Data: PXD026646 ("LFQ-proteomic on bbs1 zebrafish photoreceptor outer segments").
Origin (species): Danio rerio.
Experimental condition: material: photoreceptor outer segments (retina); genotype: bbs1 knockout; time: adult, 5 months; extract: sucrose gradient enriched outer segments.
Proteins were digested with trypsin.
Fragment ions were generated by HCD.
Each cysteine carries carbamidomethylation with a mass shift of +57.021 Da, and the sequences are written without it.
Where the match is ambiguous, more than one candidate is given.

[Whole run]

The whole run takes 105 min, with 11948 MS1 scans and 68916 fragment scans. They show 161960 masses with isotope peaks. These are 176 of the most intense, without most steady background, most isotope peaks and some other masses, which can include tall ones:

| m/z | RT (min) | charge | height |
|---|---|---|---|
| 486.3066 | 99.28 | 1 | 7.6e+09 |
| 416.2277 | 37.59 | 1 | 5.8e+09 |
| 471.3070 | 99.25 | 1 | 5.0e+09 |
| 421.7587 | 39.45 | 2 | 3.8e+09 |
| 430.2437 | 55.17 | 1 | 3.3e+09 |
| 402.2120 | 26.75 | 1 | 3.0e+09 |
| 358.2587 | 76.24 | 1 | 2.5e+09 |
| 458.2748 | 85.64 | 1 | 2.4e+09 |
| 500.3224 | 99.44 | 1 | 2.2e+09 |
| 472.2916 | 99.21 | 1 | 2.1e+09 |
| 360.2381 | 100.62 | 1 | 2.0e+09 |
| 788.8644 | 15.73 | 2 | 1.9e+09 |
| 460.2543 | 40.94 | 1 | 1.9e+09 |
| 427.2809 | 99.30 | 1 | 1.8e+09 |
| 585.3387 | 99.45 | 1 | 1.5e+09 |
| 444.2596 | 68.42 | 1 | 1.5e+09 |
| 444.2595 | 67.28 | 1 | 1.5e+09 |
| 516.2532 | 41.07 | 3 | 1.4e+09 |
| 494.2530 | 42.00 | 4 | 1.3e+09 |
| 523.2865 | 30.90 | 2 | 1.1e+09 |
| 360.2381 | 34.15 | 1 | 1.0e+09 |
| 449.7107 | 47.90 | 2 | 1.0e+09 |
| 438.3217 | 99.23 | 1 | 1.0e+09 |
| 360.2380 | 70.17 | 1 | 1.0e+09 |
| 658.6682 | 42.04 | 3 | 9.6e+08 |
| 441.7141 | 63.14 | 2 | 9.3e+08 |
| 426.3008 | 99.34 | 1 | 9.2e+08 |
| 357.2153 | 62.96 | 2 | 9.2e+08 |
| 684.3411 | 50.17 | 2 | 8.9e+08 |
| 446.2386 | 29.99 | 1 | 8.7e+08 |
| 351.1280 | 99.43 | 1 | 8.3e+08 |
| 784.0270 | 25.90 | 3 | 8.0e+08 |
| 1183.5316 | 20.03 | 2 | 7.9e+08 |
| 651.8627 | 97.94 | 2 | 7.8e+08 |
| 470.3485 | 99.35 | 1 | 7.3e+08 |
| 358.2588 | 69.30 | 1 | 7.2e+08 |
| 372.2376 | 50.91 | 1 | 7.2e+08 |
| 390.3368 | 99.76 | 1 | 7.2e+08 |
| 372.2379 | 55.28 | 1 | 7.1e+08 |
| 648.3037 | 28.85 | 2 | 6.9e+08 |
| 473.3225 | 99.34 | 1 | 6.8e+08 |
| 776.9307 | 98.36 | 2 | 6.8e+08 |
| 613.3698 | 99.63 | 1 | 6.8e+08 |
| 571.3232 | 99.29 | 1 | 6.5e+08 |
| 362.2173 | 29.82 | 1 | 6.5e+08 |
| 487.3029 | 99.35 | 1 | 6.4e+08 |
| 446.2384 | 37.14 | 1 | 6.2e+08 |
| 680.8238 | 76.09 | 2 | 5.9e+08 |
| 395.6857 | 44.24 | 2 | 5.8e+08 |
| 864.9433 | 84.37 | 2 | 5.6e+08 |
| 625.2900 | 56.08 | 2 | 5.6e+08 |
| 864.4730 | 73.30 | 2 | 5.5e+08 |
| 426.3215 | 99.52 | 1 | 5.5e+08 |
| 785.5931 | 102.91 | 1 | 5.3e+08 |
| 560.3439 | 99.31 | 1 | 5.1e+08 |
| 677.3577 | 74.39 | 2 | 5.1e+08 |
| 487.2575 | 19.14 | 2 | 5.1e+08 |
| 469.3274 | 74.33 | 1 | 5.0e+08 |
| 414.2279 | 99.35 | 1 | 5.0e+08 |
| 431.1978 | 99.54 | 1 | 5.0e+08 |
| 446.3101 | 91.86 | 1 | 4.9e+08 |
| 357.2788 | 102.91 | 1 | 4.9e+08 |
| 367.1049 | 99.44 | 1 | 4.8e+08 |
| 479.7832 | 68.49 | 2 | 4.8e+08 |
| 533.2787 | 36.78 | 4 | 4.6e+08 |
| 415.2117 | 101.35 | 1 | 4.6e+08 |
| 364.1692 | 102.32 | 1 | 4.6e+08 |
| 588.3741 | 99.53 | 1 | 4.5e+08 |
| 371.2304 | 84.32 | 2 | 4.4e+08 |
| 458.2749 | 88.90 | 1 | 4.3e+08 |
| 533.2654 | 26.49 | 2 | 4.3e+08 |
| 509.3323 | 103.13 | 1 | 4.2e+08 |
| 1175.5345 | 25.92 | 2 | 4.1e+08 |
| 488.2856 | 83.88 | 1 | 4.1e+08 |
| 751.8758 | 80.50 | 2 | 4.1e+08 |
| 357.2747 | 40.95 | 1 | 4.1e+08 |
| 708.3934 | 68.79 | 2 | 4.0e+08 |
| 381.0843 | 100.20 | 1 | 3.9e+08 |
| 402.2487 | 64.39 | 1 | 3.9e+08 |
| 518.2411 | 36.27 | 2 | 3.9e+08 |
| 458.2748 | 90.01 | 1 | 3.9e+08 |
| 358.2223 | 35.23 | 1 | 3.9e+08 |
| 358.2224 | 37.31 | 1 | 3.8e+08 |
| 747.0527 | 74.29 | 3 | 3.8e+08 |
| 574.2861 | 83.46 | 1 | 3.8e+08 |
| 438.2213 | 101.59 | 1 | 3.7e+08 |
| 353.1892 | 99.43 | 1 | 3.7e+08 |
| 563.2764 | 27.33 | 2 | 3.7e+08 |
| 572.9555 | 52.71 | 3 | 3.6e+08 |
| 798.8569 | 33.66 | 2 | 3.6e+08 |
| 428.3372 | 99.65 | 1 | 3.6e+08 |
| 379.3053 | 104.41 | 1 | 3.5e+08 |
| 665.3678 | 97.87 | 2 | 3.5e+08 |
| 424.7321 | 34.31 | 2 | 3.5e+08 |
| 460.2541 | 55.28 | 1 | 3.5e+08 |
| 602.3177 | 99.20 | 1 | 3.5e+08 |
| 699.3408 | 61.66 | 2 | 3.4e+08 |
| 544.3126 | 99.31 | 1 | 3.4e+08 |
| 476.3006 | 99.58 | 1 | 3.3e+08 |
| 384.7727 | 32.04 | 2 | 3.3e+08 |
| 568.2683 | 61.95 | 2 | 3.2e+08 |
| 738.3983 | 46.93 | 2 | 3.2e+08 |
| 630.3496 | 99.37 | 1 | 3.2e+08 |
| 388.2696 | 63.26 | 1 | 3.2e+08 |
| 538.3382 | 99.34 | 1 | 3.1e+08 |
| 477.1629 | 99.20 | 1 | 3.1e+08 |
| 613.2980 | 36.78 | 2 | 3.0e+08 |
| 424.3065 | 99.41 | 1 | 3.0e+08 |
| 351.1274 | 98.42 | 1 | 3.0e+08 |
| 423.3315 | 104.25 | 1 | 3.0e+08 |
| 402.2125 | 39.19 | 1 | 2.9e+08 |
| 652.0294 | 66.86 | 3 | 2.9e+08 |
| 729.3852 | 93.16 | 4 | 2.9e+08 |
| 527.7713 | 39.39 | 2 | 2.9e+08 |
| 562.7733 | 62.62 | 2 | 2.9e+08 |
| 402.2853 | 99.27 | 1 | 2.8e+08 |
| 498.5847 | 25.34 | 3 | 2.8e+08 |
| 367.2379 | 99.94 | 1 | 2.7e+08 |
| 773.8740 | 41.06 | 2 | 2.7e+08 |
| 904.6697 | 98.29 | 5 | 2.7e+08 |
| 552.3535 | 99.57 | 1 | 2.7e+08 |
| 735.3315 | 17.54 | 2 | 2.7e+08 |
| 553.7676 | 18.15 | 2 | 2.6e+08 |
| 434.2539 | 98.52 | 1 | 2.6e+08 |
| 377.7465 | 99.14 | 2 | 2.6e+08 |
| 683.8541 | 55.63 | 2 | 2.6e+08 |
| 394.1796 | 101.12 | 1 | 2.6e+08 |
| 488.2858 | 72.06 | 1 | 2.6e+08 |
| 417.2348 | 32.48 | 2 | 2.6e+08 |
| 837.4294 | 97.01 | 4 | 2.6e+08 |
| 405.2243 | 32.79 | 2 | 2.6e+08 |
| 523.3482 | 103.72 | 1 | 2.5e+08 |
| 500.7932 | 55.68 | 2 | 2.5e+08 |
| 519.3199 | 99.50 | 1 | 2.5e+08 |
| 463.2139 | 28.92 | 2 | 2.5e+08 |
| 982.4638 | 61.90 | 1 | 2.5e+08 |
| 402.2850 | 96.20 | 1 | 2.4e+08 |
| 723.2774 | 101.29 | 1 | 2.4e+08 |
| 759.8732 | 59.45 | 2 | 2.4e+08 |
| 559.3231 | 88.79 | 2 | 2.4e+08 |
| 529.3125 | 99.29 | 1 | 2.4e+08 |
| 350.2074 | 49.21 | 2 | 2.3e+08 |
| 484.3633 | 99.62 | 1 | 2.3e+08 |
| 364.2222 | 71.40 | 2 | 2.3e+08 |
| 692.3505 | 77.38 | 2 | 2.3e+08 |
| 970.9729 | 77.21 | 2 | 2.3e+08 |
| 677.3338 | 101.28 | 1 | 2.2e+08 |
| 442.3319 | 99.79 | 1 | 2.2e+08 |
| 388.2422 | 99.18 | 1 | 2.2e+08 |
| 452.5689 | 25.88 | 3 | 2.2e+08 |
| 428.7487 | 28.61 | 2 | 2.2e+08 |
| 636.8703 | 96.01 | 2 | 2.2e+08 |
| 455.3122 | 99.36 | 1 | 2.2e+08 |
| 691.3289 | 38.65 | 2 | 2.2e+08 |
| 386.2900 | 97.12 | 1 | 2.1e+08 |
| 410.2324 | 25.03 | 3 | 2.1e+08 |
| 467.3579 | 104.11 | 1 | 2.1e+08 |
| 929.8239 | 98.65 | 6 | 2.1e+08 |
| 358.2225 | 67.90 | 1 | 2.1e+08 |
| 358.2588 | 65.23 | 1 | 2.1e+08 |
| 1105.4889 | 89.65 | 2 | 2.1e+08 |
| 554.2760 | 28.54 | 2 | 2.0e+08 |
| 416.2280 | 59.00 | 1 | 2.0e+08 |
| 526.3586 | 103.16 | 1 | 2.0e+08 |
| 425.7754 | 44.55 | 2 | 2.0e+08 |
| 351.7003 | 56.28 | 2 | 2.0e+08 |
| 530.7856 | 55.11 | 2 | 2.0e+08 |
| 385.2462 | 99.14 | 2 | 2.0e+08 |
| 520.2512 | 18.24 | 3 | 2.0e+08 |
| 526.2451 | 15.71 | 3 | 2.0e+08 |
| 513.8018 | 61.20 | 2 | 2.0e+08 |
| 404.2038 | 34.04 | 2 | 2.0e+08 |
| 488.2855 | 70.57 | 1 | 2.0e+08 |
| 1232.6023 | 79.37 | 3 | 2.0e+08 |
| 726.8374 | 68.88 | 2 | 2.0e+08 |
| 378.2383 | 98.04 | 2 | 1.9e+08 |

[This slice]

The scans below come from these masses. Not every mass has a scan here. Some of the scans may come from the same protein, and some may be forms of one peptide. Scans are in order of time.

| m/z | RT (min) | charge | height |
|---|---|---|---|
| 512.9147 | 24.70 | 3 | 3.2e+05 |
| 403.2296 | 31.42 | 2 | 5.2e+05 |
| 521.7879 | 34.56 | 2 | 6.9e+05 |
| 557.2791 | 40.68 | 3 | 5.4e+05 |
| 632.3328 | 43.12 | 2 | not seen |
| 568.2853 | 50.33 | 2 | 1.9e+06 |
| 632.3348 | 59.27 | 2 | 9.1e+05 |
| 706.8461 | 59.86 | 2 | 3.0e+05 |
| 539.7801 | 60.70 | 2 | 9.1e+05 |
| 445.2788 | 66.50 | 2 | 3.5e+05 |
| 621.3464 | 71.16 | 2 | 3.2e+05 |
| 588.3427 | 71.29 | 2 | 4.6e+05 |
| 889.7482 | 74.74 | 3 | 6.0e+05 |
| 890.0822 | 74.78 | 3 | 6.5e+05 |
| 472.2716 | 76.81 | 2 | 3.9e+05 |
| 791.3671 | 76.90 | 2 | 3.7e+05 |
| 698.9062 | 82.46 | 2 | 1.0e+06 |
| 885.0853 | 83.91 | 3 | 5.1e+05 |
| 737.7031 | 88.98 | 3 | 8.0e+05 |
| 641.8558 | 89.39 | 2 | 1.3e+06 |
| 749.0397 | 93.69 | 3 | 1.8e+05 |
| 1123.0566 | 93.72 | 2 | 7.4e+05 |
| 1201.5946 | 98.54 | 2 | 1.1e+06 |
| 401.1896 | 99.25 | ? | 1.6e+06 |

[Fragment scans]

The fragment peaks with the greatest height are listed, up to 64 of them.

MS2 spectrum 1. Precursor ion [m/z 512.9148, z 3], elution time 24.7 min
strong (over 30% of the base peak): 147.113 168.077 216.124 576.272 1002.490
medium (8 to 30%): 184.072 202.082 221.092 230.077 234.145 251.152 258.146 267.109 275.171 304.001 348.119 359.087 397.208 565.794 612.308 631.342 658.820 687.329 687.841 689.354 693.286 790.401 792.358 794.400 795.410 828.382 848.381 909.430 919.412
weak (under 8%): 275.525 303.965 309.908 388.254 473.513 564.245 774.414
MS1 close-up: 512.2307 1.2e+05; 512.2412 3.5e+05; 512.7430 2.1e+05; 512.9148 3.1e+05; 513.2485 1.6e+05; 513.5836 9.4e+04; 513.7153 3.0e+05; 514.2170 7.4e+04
Potential peptides:
- YGGEKPDTLGENTR (99%)
From: UDP-glucuronosyltransferase (ugt2b5, A0AB12ZJB3)
Peaks accounted for: y5 at 576.272 | y6 +L at 689.354 | y7 +T at 790.401 | y9 +PD at 1002.490 | y10 2+ +K at 565.794 | y12 2+ +GE at 658.820 | y13 2+ +G at 687.329 | b2 +YG at 221.092 | b8 at 848.381

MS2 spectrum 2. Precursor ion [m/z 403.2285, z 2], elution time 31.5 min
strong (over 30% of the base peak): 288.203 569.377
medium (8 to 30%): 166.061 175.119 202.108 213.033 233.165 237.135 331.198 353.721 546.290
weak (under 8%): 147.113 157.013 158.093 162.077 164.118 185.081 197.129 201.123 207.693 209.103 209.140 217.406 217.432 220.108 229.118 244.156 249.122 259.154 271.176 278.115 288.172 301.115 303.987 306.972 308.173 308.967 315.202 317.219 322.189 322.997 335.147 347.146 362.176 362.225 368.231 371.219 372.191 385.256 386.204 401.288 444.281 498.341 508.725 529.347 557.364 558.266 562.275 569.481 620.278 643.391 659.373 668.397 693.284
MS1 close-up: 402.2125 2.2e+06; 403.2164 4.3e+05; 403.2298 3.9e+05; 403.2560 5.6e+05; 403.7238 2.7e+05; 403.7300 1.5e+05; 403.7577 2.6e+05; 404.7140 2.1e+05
Potential peptides:
- M[Oxidation]TILPSK (40%)
From: alanine transaminase (gpt2, A0A8M1NDP9), if the peptide is right
Peaks accounted for: y1 +K at 147.113 | y3 +PS at 331.198 | y4 +L at 444.281 | y5 +I at 557.364 | b3 +M[Oxidation]TI at 362.176
Likely also present: VHAIPLR, charge 2, m/z 403.26; its peaks: y1 at 175.119 | b2 at 237.135 | y2 at 288.203 | b3 at 308.173 | y3 at 385.256 | y4 at 498.341 | y5 at 569.377

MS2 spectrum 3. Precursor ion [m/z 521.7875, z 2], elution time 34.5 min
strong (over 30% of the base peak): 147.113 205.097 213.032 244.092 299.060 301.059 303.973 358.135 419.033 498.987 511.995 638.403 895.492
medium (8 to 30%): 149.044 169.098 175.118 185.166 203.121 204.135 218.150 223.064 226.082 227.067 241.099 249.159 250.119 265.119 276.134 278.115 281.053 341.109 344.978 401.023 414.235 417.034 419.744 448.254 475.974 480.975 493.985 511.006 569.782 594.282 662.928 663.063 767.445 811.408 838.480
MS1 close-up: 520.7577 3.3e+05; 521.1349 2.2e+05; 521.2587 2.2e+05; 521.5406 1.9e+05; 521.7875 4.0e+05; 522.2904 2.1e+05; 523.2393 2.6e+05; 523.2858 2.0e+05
Potential peptides:
- FGAEGHLIAK (99%)
From: Uncharacterized protein isoform X1 (LOC100334619, A0AC58IGK9)
Peaks accounted for: y1 +K at 147.113 | y2 +A at 218.150 | y6 at 638.403 | y7 +E at 767.445 | y8 +A at 838.480 | y8 2+ at 419.744 | y9 +G at 895.492 | y9 2+ at 448.254 | b2 +FG at 205.097 | b3 +A at 276.134

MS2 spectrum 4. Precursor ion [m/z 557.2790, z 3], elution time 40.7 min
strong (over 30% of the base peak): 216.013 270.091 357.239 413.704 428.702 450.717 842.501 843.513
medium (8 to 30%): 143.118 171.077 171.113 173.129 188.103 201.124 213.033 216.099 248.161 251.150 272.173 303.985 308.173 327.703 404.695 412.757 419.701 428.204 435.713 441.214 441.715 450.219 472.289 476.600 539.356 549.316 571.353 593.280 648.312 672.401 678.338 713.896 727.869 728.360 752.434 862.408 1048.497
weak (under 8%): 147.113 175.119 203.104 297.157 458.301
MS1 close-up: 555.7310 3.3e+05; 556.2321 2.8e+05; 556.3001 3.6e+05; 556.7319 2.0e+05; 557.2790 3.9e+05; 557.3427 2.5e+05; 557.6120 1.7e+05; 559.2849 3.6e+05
Potential peptides:
- NTVGIHPTCAEELTK (90%)
From: thioredoxin-disulfide reductase (NADPH) (txnrd2.2, A0AB13A3F5)
Peaks accounted for: y1 +K at 147.113 | y2 +T at 248.161 | y9 at 1048.497 | y10 2+ +H at 593.280 | y12 2+ +GI at 678.338 | y13 2+ +V at 727.869 | b2 +NT at 216.099 | b3-H2O at 297.157 | a2 at 188.103

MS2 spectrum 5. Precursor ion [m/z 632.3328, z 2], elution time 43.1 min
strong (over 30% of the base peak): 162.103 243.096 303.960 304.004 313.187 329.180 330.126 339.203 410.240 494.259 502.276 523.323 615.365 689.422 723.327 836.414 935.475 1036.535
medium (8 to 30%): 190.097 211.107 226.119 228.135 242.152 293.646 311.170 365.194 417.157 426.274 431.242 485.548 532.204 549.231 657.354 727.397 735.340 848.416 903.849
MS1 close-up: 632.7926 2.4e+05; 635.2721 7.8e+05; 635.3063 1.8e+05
Potential peptides:
- LNTVINDPSYK (99%)
From: UDP-glucuronosyltransferase (ugt2b5, A0AB12ZJB3)
Peaks accounted for: y4 at 494.259 | y6 +ND at 723.327 | y7 +I at 836.414 | y8 +V at 935.475 | y9 +T at 1036.535 | b2 +LN at 228.135 | b3 +T at 329.180 | b2-NH3 at 211.107 | b3-H2O at 311.170 | b4-H2O at 410.240 | b5-H2O at 523.323

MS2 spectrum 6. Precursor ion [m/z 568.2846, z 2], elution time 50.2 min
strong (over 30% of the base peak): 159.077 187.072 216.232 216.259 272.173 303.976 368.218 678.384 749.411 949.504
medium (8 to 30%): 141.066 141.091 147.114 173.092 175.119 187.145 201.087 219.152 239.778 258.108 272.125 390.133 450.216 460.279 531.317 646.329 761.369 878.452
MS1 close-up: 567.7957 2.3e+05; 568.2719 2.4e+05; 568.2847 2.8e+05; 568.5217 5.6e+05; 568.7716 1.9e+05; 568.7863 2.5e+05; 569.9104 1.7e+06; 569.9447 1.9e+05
Potential peptides:
- GEAEAFALEAK (99%)
From: Flotillin-1b isoform X1 (flot1b, A0AC58HF97)
Peaks accounted for: y1 +K at 147.114 | y4 +LEA at 460.279 | y5 +A at 531.317 | y6 +F at 678.384 | y7 +A at 749.411 | y8 +E at 878.452 | y9 +A at 949.504 | b2 +GE at 187.072 | b3 +A at 258.108 | a2 at 159.077 | int(AEA) at 272.125

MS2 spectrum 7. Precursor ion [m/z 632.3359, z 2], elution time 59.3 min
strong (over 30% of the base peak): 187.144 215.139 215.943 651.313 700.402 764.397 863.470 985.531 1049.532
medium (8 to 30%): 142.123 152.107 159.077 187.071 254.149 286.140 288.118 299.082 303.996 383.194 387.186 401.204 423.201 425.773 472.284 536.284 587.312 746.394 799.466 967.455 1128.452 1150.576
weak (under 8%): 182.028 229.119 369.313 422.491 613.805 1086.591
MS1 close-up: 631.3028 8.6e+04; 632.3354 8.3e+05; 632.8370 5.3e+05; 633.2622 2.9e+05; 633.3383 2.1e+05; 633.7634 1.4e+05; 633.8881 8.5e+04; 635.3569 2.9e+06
Potential peptides:
- LTGEVLDIM[Oxidation]TR (99%)
From: Flotillin-1b isoform X1 (flot1b, A0AC58HF97)
Peaks accounted for: y3 +M[Oxidation]TR at 423.201 | y4 +I at 536.284 | y5 +D at 651.313 | y6 +L at 764.397 | y7 +V at 863.470 | y9 +GE at 1049.532 | y10 +T at 1150.576 | b2 +LT at 215.139 | b4 +GE at 401.204 | y4-CH4SO at 472.284 | y5-CH4SO at 587.312 | y6-CH4SO at 700.402 | y6-H2O at 746.394 | y7-CH4SO at 799.466 | y9-CH4SO at 985.531 | b3-H2O at 254.149 | b4-H2O at 383.194 | a2 at 187.144 | int(TG) at 159.077 | int(GE) at 187.071 | int(EV) at 229.119 | int(GEV) at 286.140 | int(TGE) at 288.118 | int(TGEV) at 387.186

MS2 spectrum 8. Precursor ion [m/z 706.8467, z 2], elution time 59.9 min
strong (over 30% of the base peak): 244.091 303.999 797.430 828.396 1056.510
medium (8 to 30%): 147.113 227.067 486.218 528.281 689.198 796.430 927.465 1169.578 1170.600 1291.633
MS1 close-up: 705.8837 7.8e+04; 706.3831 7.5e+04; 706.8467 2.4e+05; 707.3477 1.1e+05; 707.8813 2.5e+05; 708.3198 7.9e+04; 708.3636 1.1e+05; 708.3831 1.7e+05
Potential peptides:
- DQIEVYHAFYK (99%)
From: thioredoxin-disulfide reductase (NADPH) (txnrd2.2, A0AB13A3F5)
Peaks accounted for: y1 +K at 147.113 | y4 +AFY at 528.281 | y6 +YH at 828.396 | y7 +V at 927.465 | y8 +E at 1056.510 | y9 +I at 1169.578 | b2 +DQ at 244.091 | b4 +IE at 486.218 | b2-NH3 at 227.067

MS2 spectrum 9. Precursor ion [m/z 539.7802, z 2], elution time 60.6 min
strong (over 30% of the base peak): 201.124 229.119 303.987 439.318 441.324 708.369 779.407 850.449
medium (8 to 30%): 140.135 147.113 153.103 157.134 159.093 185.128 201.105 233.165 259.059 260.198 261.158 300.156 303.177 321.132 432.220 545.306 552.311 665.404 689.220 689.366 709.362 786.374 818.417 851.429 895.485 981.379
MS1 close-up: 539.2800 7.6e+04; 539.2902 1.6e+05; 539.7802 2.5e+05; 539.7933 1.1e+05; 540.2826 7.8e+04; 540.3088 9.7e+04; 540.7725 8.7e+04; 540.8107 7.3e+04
Potential peptides:
- DIAAYIEQR (99%)
From: alanine transaminase (gpt2, A0A8M1NDP9)
Peaks accounted for: y2 +QR at 303.177 | y3 +E at 432.220 | y4 +I at 545.306 | y5 +Y at 708.369 | y6 +A at 779.407 | y7 +A at 850.449 | b2 +DI at 229.119 | b3 +A at 300.156 | a2 at 201.124 | int(IA-CO) at 157.134 | int(IA) at 185.128

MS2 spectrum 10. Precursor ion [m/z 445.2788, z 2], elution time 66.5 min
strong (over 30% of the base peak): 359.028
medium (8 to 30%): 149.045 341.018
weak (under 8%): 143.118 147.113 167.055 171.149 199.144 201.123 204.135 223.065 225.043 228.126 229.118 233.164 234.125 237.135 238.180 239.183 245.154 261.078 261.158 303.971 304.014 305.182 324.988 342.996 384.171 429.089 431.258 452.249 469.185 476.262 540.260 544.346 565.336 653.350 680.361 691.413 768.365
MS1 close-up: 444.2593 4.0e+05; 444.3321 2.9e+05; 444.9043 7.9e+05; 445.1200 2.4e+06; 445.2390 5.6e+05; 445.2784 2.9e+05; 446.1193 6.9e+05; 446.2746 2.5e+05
Potential peptides:
- VVFLGNIK (75%)
From: Coronin (coro2ba, A0A8M9PPU8), if the peptide is right
Peaks accounted for: y1 +K at 147.113 | y4 +GNI at 431.258 | y5 +L at 544.346 | y6 +F at 691.413 | b2 +VV at 199.144 | a2 at 171.149

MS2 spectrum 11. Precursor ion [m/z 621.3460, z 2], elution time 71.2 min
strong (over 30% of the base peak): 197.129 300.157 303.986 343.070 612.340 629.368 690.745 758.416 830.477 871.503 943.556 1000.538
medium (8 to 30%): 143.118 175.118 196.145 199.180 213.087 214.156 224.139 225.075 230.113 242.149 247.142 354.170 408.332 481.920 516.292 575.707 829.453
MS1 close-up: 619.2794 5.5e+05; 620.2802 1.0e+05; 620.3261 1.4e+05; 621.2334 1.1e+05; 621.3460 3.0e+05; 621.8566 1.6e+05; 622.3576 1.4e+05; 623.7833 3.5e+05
Potential peptides:
- QLELELNNIR (99%)
From: Coronin (coro2ba, A0A8M9PPU8)
Peaks accounted for: y1 +R at 175.118 | y4 +NNI at 516.292 | y5 +L at 629.368 | y6 +E at 758.416 | y7 +L at 871.503 | y8 +E at 1000.538 | b2 +QL at 242.149 | b2-H2O at 224.139 | b3-NH3 at 354.170 | a2 at 214.156 | p-H2O 2+ at 612.340

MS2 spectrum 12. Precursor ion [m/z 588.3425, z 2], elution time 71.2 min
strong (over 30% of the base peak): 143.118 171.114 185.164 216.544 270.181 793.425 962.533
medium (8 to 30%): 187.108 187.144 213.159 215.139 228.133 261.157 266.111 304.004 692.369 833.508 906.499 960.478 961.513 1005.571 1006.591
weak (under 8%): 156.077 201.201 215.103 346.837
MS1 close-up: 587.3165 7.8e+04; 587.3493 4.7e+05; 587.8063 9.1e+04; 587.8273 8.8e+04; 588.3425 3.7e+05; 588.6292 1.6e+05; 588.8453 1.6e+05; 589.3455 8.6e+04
Potential peptides:
- AVVLTGFGGLNK (90%)
From: Synaptic vesicle membrane protein VAT-1 homolog-like (vat1l, A8KBA0)
Peaks accounted for: y2 +NK at 261.157 | y7 at 692.369 | y8 +T at 793.425 | y9 +L at 906.499 | y10 +V at 1005.571 | b2 +AV at 171.114 | b3 +V at 270.181 | a2 at 143.118 | int(GGL) at 228.133

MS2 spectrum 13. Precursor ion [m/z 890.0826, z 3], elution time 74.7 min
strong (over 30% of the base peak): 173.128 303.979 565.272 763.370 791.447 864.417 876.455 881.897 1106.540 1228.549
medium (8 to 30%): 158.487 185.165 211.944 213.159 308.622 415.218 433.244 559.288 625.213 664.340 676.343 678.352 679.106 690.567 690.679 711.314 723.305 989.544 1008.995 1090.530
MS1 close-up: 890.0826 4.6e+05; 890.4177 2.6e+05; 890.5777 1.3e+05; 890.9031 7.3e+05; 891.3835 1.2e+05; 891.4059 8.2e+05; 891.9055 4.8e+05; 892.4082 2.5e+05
Potential peptides:
- VLYEM[Oxidation]GPEYYNSVELASFHSTSK isolated at M+1 (60%)
From: alanine transaminase (gpt2, A0A8M1NDP9), if the peptide is right
Peaks accounted for: y5 at 559.288 | y8 +ASF at 864.417 | y10 +EL at 1106.540 | b2 +VL at 213.159 | a2 at 185.165

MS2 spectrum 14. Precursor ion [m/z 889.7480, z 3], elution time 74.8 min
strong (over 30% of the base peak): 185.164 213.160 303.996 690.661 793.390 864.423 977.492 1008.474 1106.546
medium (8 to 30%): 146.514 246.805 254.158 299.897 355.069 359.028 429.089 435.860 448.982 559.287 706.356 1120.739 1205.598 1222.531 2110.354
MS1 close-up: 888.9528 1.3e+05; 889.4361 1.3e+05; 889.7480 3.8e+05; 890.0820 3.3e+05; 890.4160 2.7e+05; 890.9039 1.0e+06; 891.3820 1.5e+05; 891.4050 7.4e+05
Potential peptides:
- VLYEM[Oxidation]GPEYYNSVELASFHSTSK (90%)
From: alanine transaminase (gpt2, A0A8M1NDP9)
Peaks accounted for: y5 at 559.287 | y6 +F at 706.356 | y7 +S at 793.390 | y8 +A at 864.423 | y9 +L at 977.492 | y10 +E at 1106.546 | y11 +V at 1205.598 | y18 2+ at 1008.474 | b2 +VL at 213.160 | a2 at 185.164

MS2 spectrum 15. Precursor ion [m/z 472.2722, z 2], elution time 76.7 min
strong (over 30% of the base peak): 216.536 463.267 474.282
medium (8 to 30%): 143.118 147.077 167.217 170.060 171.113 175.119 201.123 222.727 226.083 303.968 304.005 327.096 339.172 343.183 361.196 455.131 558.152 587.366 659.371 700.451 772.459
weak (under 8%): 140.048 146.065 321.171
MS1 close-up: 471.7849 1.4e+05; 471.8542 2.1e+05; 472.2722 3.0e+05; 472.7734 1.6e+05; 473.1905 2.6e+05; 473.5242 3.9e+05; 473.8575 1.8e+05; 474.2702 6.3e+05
Potential peptides:
- QDLILWR (99%)
From: Uncharacterized protein isoform X1 (LOC100334619, A0AC58IGK9)
Peaks accounted for: y1 +R at 175.119 | y2 +W at 361.196 | y3 +L at 474.282 | y4 +I at 587.366 | y5 +L at 700.451 | b2-H2O at 226.083 | p-H2O 2+ at 463.267

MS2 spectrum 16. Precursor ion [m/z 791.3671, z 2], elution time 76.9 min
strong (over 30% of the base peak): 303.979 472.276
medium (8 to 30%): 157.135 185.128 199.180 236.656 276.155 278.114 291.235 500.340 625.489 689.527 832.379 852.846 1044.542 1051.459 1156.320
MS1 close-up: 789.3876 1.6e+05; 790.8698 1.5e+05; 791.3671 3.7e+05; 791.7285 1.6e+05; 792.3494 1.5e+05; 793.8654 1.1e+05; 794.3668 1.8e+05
Potential peptides:
- GGYMEVINMDPEVK (90%)
From: alanine transaminase (gpt2, A0A8M1NDP9)
Peaks accounted for: y4 at 472.276 | y7 +NMD at 832.379 | y9 +VI at 1044.542 | b3 +GGY at 278.114

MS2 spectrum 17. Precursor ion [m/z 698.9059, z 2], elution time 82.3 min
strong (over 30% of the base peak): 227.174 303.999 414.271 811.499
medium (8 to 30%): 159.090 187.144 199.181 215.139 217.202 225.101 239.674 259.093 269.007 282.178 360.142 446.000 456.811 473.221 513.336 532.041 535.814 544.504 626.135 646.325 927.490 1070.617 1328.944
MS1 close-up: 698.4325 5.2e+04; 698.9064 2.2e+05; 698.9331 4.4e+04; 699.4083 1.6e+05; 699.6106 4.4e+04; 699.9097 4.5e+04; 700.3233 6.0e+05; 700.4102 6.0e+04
Potential peptides:
- LTEEILNAVPGIK (90%)
From: alanine transaminase (gpt2, A0A8M1NDP9)
Peaks accounted for: y4 at 414.271 | y5 +V at 513.336 | y8 +LNA at 811.499 | b2 +LT at 215.139 | b4 +EE at 473.221 | a2 at 187.144 | int(IL-CO) at 199.181 | int(IL) at 227.174 | int(EE) at 259.093

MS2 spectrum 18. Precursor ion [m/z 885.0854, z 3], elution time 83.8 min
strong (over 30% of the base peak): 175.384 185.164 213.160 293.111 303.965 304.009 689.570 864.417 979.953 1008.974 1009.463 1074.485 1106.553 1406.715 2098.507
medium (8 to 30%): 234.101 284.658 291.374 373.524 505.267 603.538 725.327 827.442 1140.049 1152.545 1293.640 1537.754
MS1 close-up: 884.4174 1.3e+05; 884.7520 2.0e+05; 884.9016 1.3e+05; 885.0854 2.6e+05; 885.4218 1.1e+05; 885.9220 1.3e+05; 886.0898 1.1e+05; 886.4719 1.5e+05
Potential peptides:
- VLYEMGPEYYNSVELASFHSTSK isolated at M+2 (90%)
From: alanine transaminase (gpt2, A0A8M1NDP9)
Peaks accounted for: y8 at 864.417 | y10 +EL at 1106.553 | y13 +NSV at 1406.715 | y17 2+ at 979.953 | b2 +VL at 213.160 | b4 +YE at 505.267 | a2 at 185.164

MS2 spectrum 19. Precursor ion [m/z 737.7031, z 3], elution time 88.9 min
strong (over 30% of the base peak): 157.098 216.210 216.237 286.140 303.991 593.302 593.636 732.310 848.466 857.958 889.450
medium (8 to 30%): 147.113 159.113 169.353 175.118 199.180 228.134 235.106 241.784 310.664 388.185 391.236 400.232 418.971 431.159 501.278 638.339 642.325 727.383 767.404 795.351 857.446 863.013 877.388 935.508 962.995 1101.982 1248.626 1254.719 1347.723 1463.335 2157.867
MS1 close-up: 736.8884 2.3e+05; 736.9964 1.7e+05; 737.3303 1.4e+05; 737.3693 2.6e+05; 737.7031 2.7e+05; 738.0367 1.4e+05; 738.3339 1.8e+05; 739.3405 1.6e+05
Potential peptides: none found

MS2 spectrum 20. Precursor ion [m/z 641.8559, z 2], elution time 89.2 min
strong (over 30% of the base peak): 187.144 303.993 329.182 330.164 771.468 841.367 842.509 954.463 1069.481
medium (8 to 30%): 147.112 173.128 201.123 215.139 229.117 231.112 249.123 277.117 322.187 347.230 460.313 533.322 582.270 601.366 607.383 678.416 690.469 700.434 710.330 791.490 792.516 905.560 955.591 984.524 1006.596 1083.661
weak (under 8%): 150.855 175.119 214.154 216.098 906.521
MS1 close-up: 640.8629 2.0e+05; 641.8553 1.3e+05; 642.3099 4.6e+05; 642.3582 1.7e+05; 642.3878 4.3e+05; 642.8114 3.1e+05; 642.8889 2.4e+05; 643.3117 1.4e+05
Potential peptides:
- EFTNLAFITVK (99%)
From: Carboxypeptidase (ctsa, Q6PHJ3)
Peaks accounted for: y1 +K at 147.112 | y3 +TV at 347.230 | y4 +I at 460.313 | y5 +F at 607.383 | y6 +A at 678.416 | y7 +L at 791.490 | y8 +N at 905.560 | y9 +T at 1006.596 | b2 +EF at 277.117 | a2 at 249.123

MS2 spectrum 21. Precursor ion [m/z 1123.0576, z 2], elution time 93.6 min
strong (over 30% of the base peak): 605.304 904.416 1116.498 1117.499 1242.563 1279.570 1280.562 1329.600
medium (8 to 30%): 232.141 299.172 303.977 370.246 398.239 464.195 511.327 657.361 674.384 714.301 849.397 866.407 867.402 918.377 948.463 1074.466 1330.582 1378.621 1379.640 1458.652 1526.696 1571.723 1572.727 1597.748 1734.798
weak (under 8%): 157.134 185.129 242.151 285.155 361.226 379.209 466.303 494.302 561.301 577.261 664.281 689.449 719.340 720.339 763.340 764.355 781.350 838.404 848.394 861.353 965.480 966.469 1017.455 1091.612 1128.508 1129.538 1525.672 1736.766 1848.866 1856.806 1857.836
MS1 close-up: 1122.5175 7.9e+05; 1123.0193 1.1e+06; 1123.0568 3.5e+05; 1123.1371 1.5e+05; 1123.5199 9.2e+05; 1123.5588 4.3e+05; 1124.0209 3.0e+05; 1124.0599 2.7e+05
Potential peptides:
- IANVLYLESPAGVGFSYSDDK (99%)
From: Carboxypeptidase (ctsa, Q6PHJ3)
Peaks accounted for: y4 at 464.195 | y6 +SY at 714.301 | y7 +F at 861.353 | y8 +G at 918.377 | y9 +V at 1017.455 | y10 +G at 1074.466 | y12 +PA at 1242.563 | y13 +S at 1329.600 | y14 +E at 1458.652 | y15 +L at 1571.723 | y16 +Y at 1734.798 | b2 +IA at 185.129 | b3 +N at 299.172 | b4 +V at 398.239 | b5 +L at 511.327 | b6 +Y at 674.384 | b5-NH3 at 494.302 | b6-NH3 at 657.361 | a2 at 157.134 | a4 at 370.246 | int(ANV) at 285.155 | y15 M+1 at 1572.727

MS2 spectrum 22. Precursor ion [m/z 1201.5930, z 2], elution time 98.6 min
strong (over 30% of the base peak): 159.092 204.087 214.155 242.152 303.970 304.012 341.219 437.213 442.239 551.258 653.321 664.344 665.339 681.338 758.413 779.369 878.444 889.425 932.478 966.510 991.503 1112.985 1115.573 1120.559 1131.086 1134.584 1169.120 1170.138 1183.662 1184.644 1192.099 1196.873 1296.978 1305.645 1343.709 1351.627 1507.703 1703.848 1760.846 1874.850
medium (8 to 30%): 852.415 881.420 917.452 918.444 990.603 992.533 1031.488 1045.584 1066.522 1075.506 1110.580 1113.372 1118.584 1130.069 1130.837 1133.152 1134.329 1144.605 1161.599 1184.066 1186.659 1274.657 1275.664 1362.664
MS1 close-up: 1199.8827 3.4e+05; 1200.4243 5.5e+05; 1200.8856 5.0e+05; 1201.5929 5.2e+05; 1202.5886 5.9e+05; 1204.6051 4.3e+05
Potential peptides:
- QIVWNGPVGVFEWDNFAHGTK isolated at M+1 (50%)
- QIVWN[Deamidated]GPVGVFEWDNFAHGTK (50%)
Either deamidation, or the instrument picked a heavier isotope.
From: Phosphoglycerate kinase (pgk1, Q7ZV29)
Peaks accounted for (top candidate): y4 at 442.239 | y8 at 889.425 | y9 +W at 1075.506 | y11 +FE at 1351.627 | y13 +GV at 1507.703 | y15 +PV at 1703.848 | y15 2+ at 852.415 | y16 +G at 1760.846 | y17 +N at 1874.850 | b2 +QI at 242.152 | b3 +V at 341.219 | b6-NH3 at 681.338 | a2 at 214.155 | p-H2O 2+ at 1192.099 | immonium W at 159.092

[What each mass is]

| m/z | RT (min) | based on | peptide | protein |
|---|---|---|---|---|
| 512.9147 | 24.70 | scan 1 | YGGEKPDTLGENTR | ugt2b5 |
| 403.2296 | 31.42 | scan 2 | M[Oxidation]TILPSK (only a guess) | gpt2, if the peptide is right |
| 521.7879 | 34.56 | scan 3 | FGAEGHLIAK | Uncharacterized protein isoform X1 (A0AC58IGK9) |
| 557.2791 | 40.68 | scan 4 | NTVGIHPTCAEELTK | txnrd2.2 |
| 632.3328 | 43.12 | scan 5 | LNTVINDPSYK | ugt2b5 |
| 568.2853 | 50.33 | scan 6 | GEAEAFALEAK | flot1b |
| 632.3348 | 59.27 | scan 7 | LTGEVLDIM[Oxidation]TR | flot1b |
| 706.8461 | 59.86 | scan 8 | DQIEVYHAFYK | txnrd2.2 |
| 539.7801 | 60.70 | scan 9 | DIAAYIEQR | gpt2 |
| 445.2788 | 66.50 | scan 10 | VVFLGNIK (uncertain) | coro2ba, if the peptide is right |
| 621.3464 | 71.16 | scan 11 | QLELELNNIR | coro2ba |
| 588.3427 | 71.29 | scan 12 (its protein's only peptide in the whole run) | AVVLTGFGGLNK | vat1l (rests on one peptide) |
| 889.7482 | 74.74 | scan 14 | VLYEM[Oxidation]GPEYYNSVELASFHSTSK | gpt2 |
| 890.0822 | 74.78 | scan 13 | VLYEM[Oxidation]GPEYYNSVELASFHSTSK isolated at M+1 (uncertain) | gpt2, if the peptide is right |
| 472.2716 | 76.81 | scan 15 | QDLILWR | Uncharacterized protein isoform X1 (A0AC58IGK9) |
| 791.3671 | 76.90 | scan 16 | GGYMEVINMDPEVK | gpt2 |
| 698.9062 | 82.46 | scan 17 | LTEEILNAVPGIK | gpt2 |
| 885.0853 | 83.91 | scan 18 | VLYEMGPEYYNSVELASFHSTSK isolated at M+2 | gpt2 |
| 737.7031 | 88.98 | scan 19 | no label | - |
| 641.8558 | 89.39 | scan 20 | EFTNLAFITVK | ctsa |
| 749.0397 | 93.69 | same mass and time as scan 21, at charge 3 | IANVLYLESPAGVGFSYSDDK | ctsa |
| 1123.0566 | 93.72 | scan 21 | IANVLYLESPAGVGFSYSDDK | ctsa |
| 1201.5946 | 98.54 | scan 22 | QIVWNGPVGVFEWDNFAHGTK isolated at M+1 (uncertain) | pgk1 |
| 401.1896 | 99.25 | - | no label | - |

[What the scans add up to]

- Scans 1 and 5: 2 peptides of UDP-glucuronosyltransferase (ugt2b5, A0AB12ZJB3). These scans cover residues 335-348 and 426-436 of its 527 residues.
- Scans 3 and 15: 2 peptides of Uncharacterized protein isoform X1 (LOC100334619, A0AC58IGK9). These scans cover residues 153-169 of its 373 residues.
- Scans 4 and 8: 2 peptides of thioredoxin-disulfide reductase (NADPH) (txnrd2.2, A0AB13A3F5). These scans cover residues 415-425 and 485-499 of its 517 residues.
- Scans 6 and 7: 2 peptides of Flotillin-1b isoform X1 (flot1b, A0AC58HF97). These scans cover residues 320-330 and 432-442 of its 464 residues.
- Scans 9, 14, 16, 17 and 18: 4 peptides of alanine transaminase (gpt2, A0A8M1NDP9). These scans cover residues 120-128, 277-299, 309-322 and 377-389 of its 484 residues. Scans 2 and 13 may belong here too.
- Scans 20 and 21: 2 peptides of Carboxypeptidase (ctsa, Q6PHJ3). These scans cover residues 109-129 and 434-444 of its 471 residues.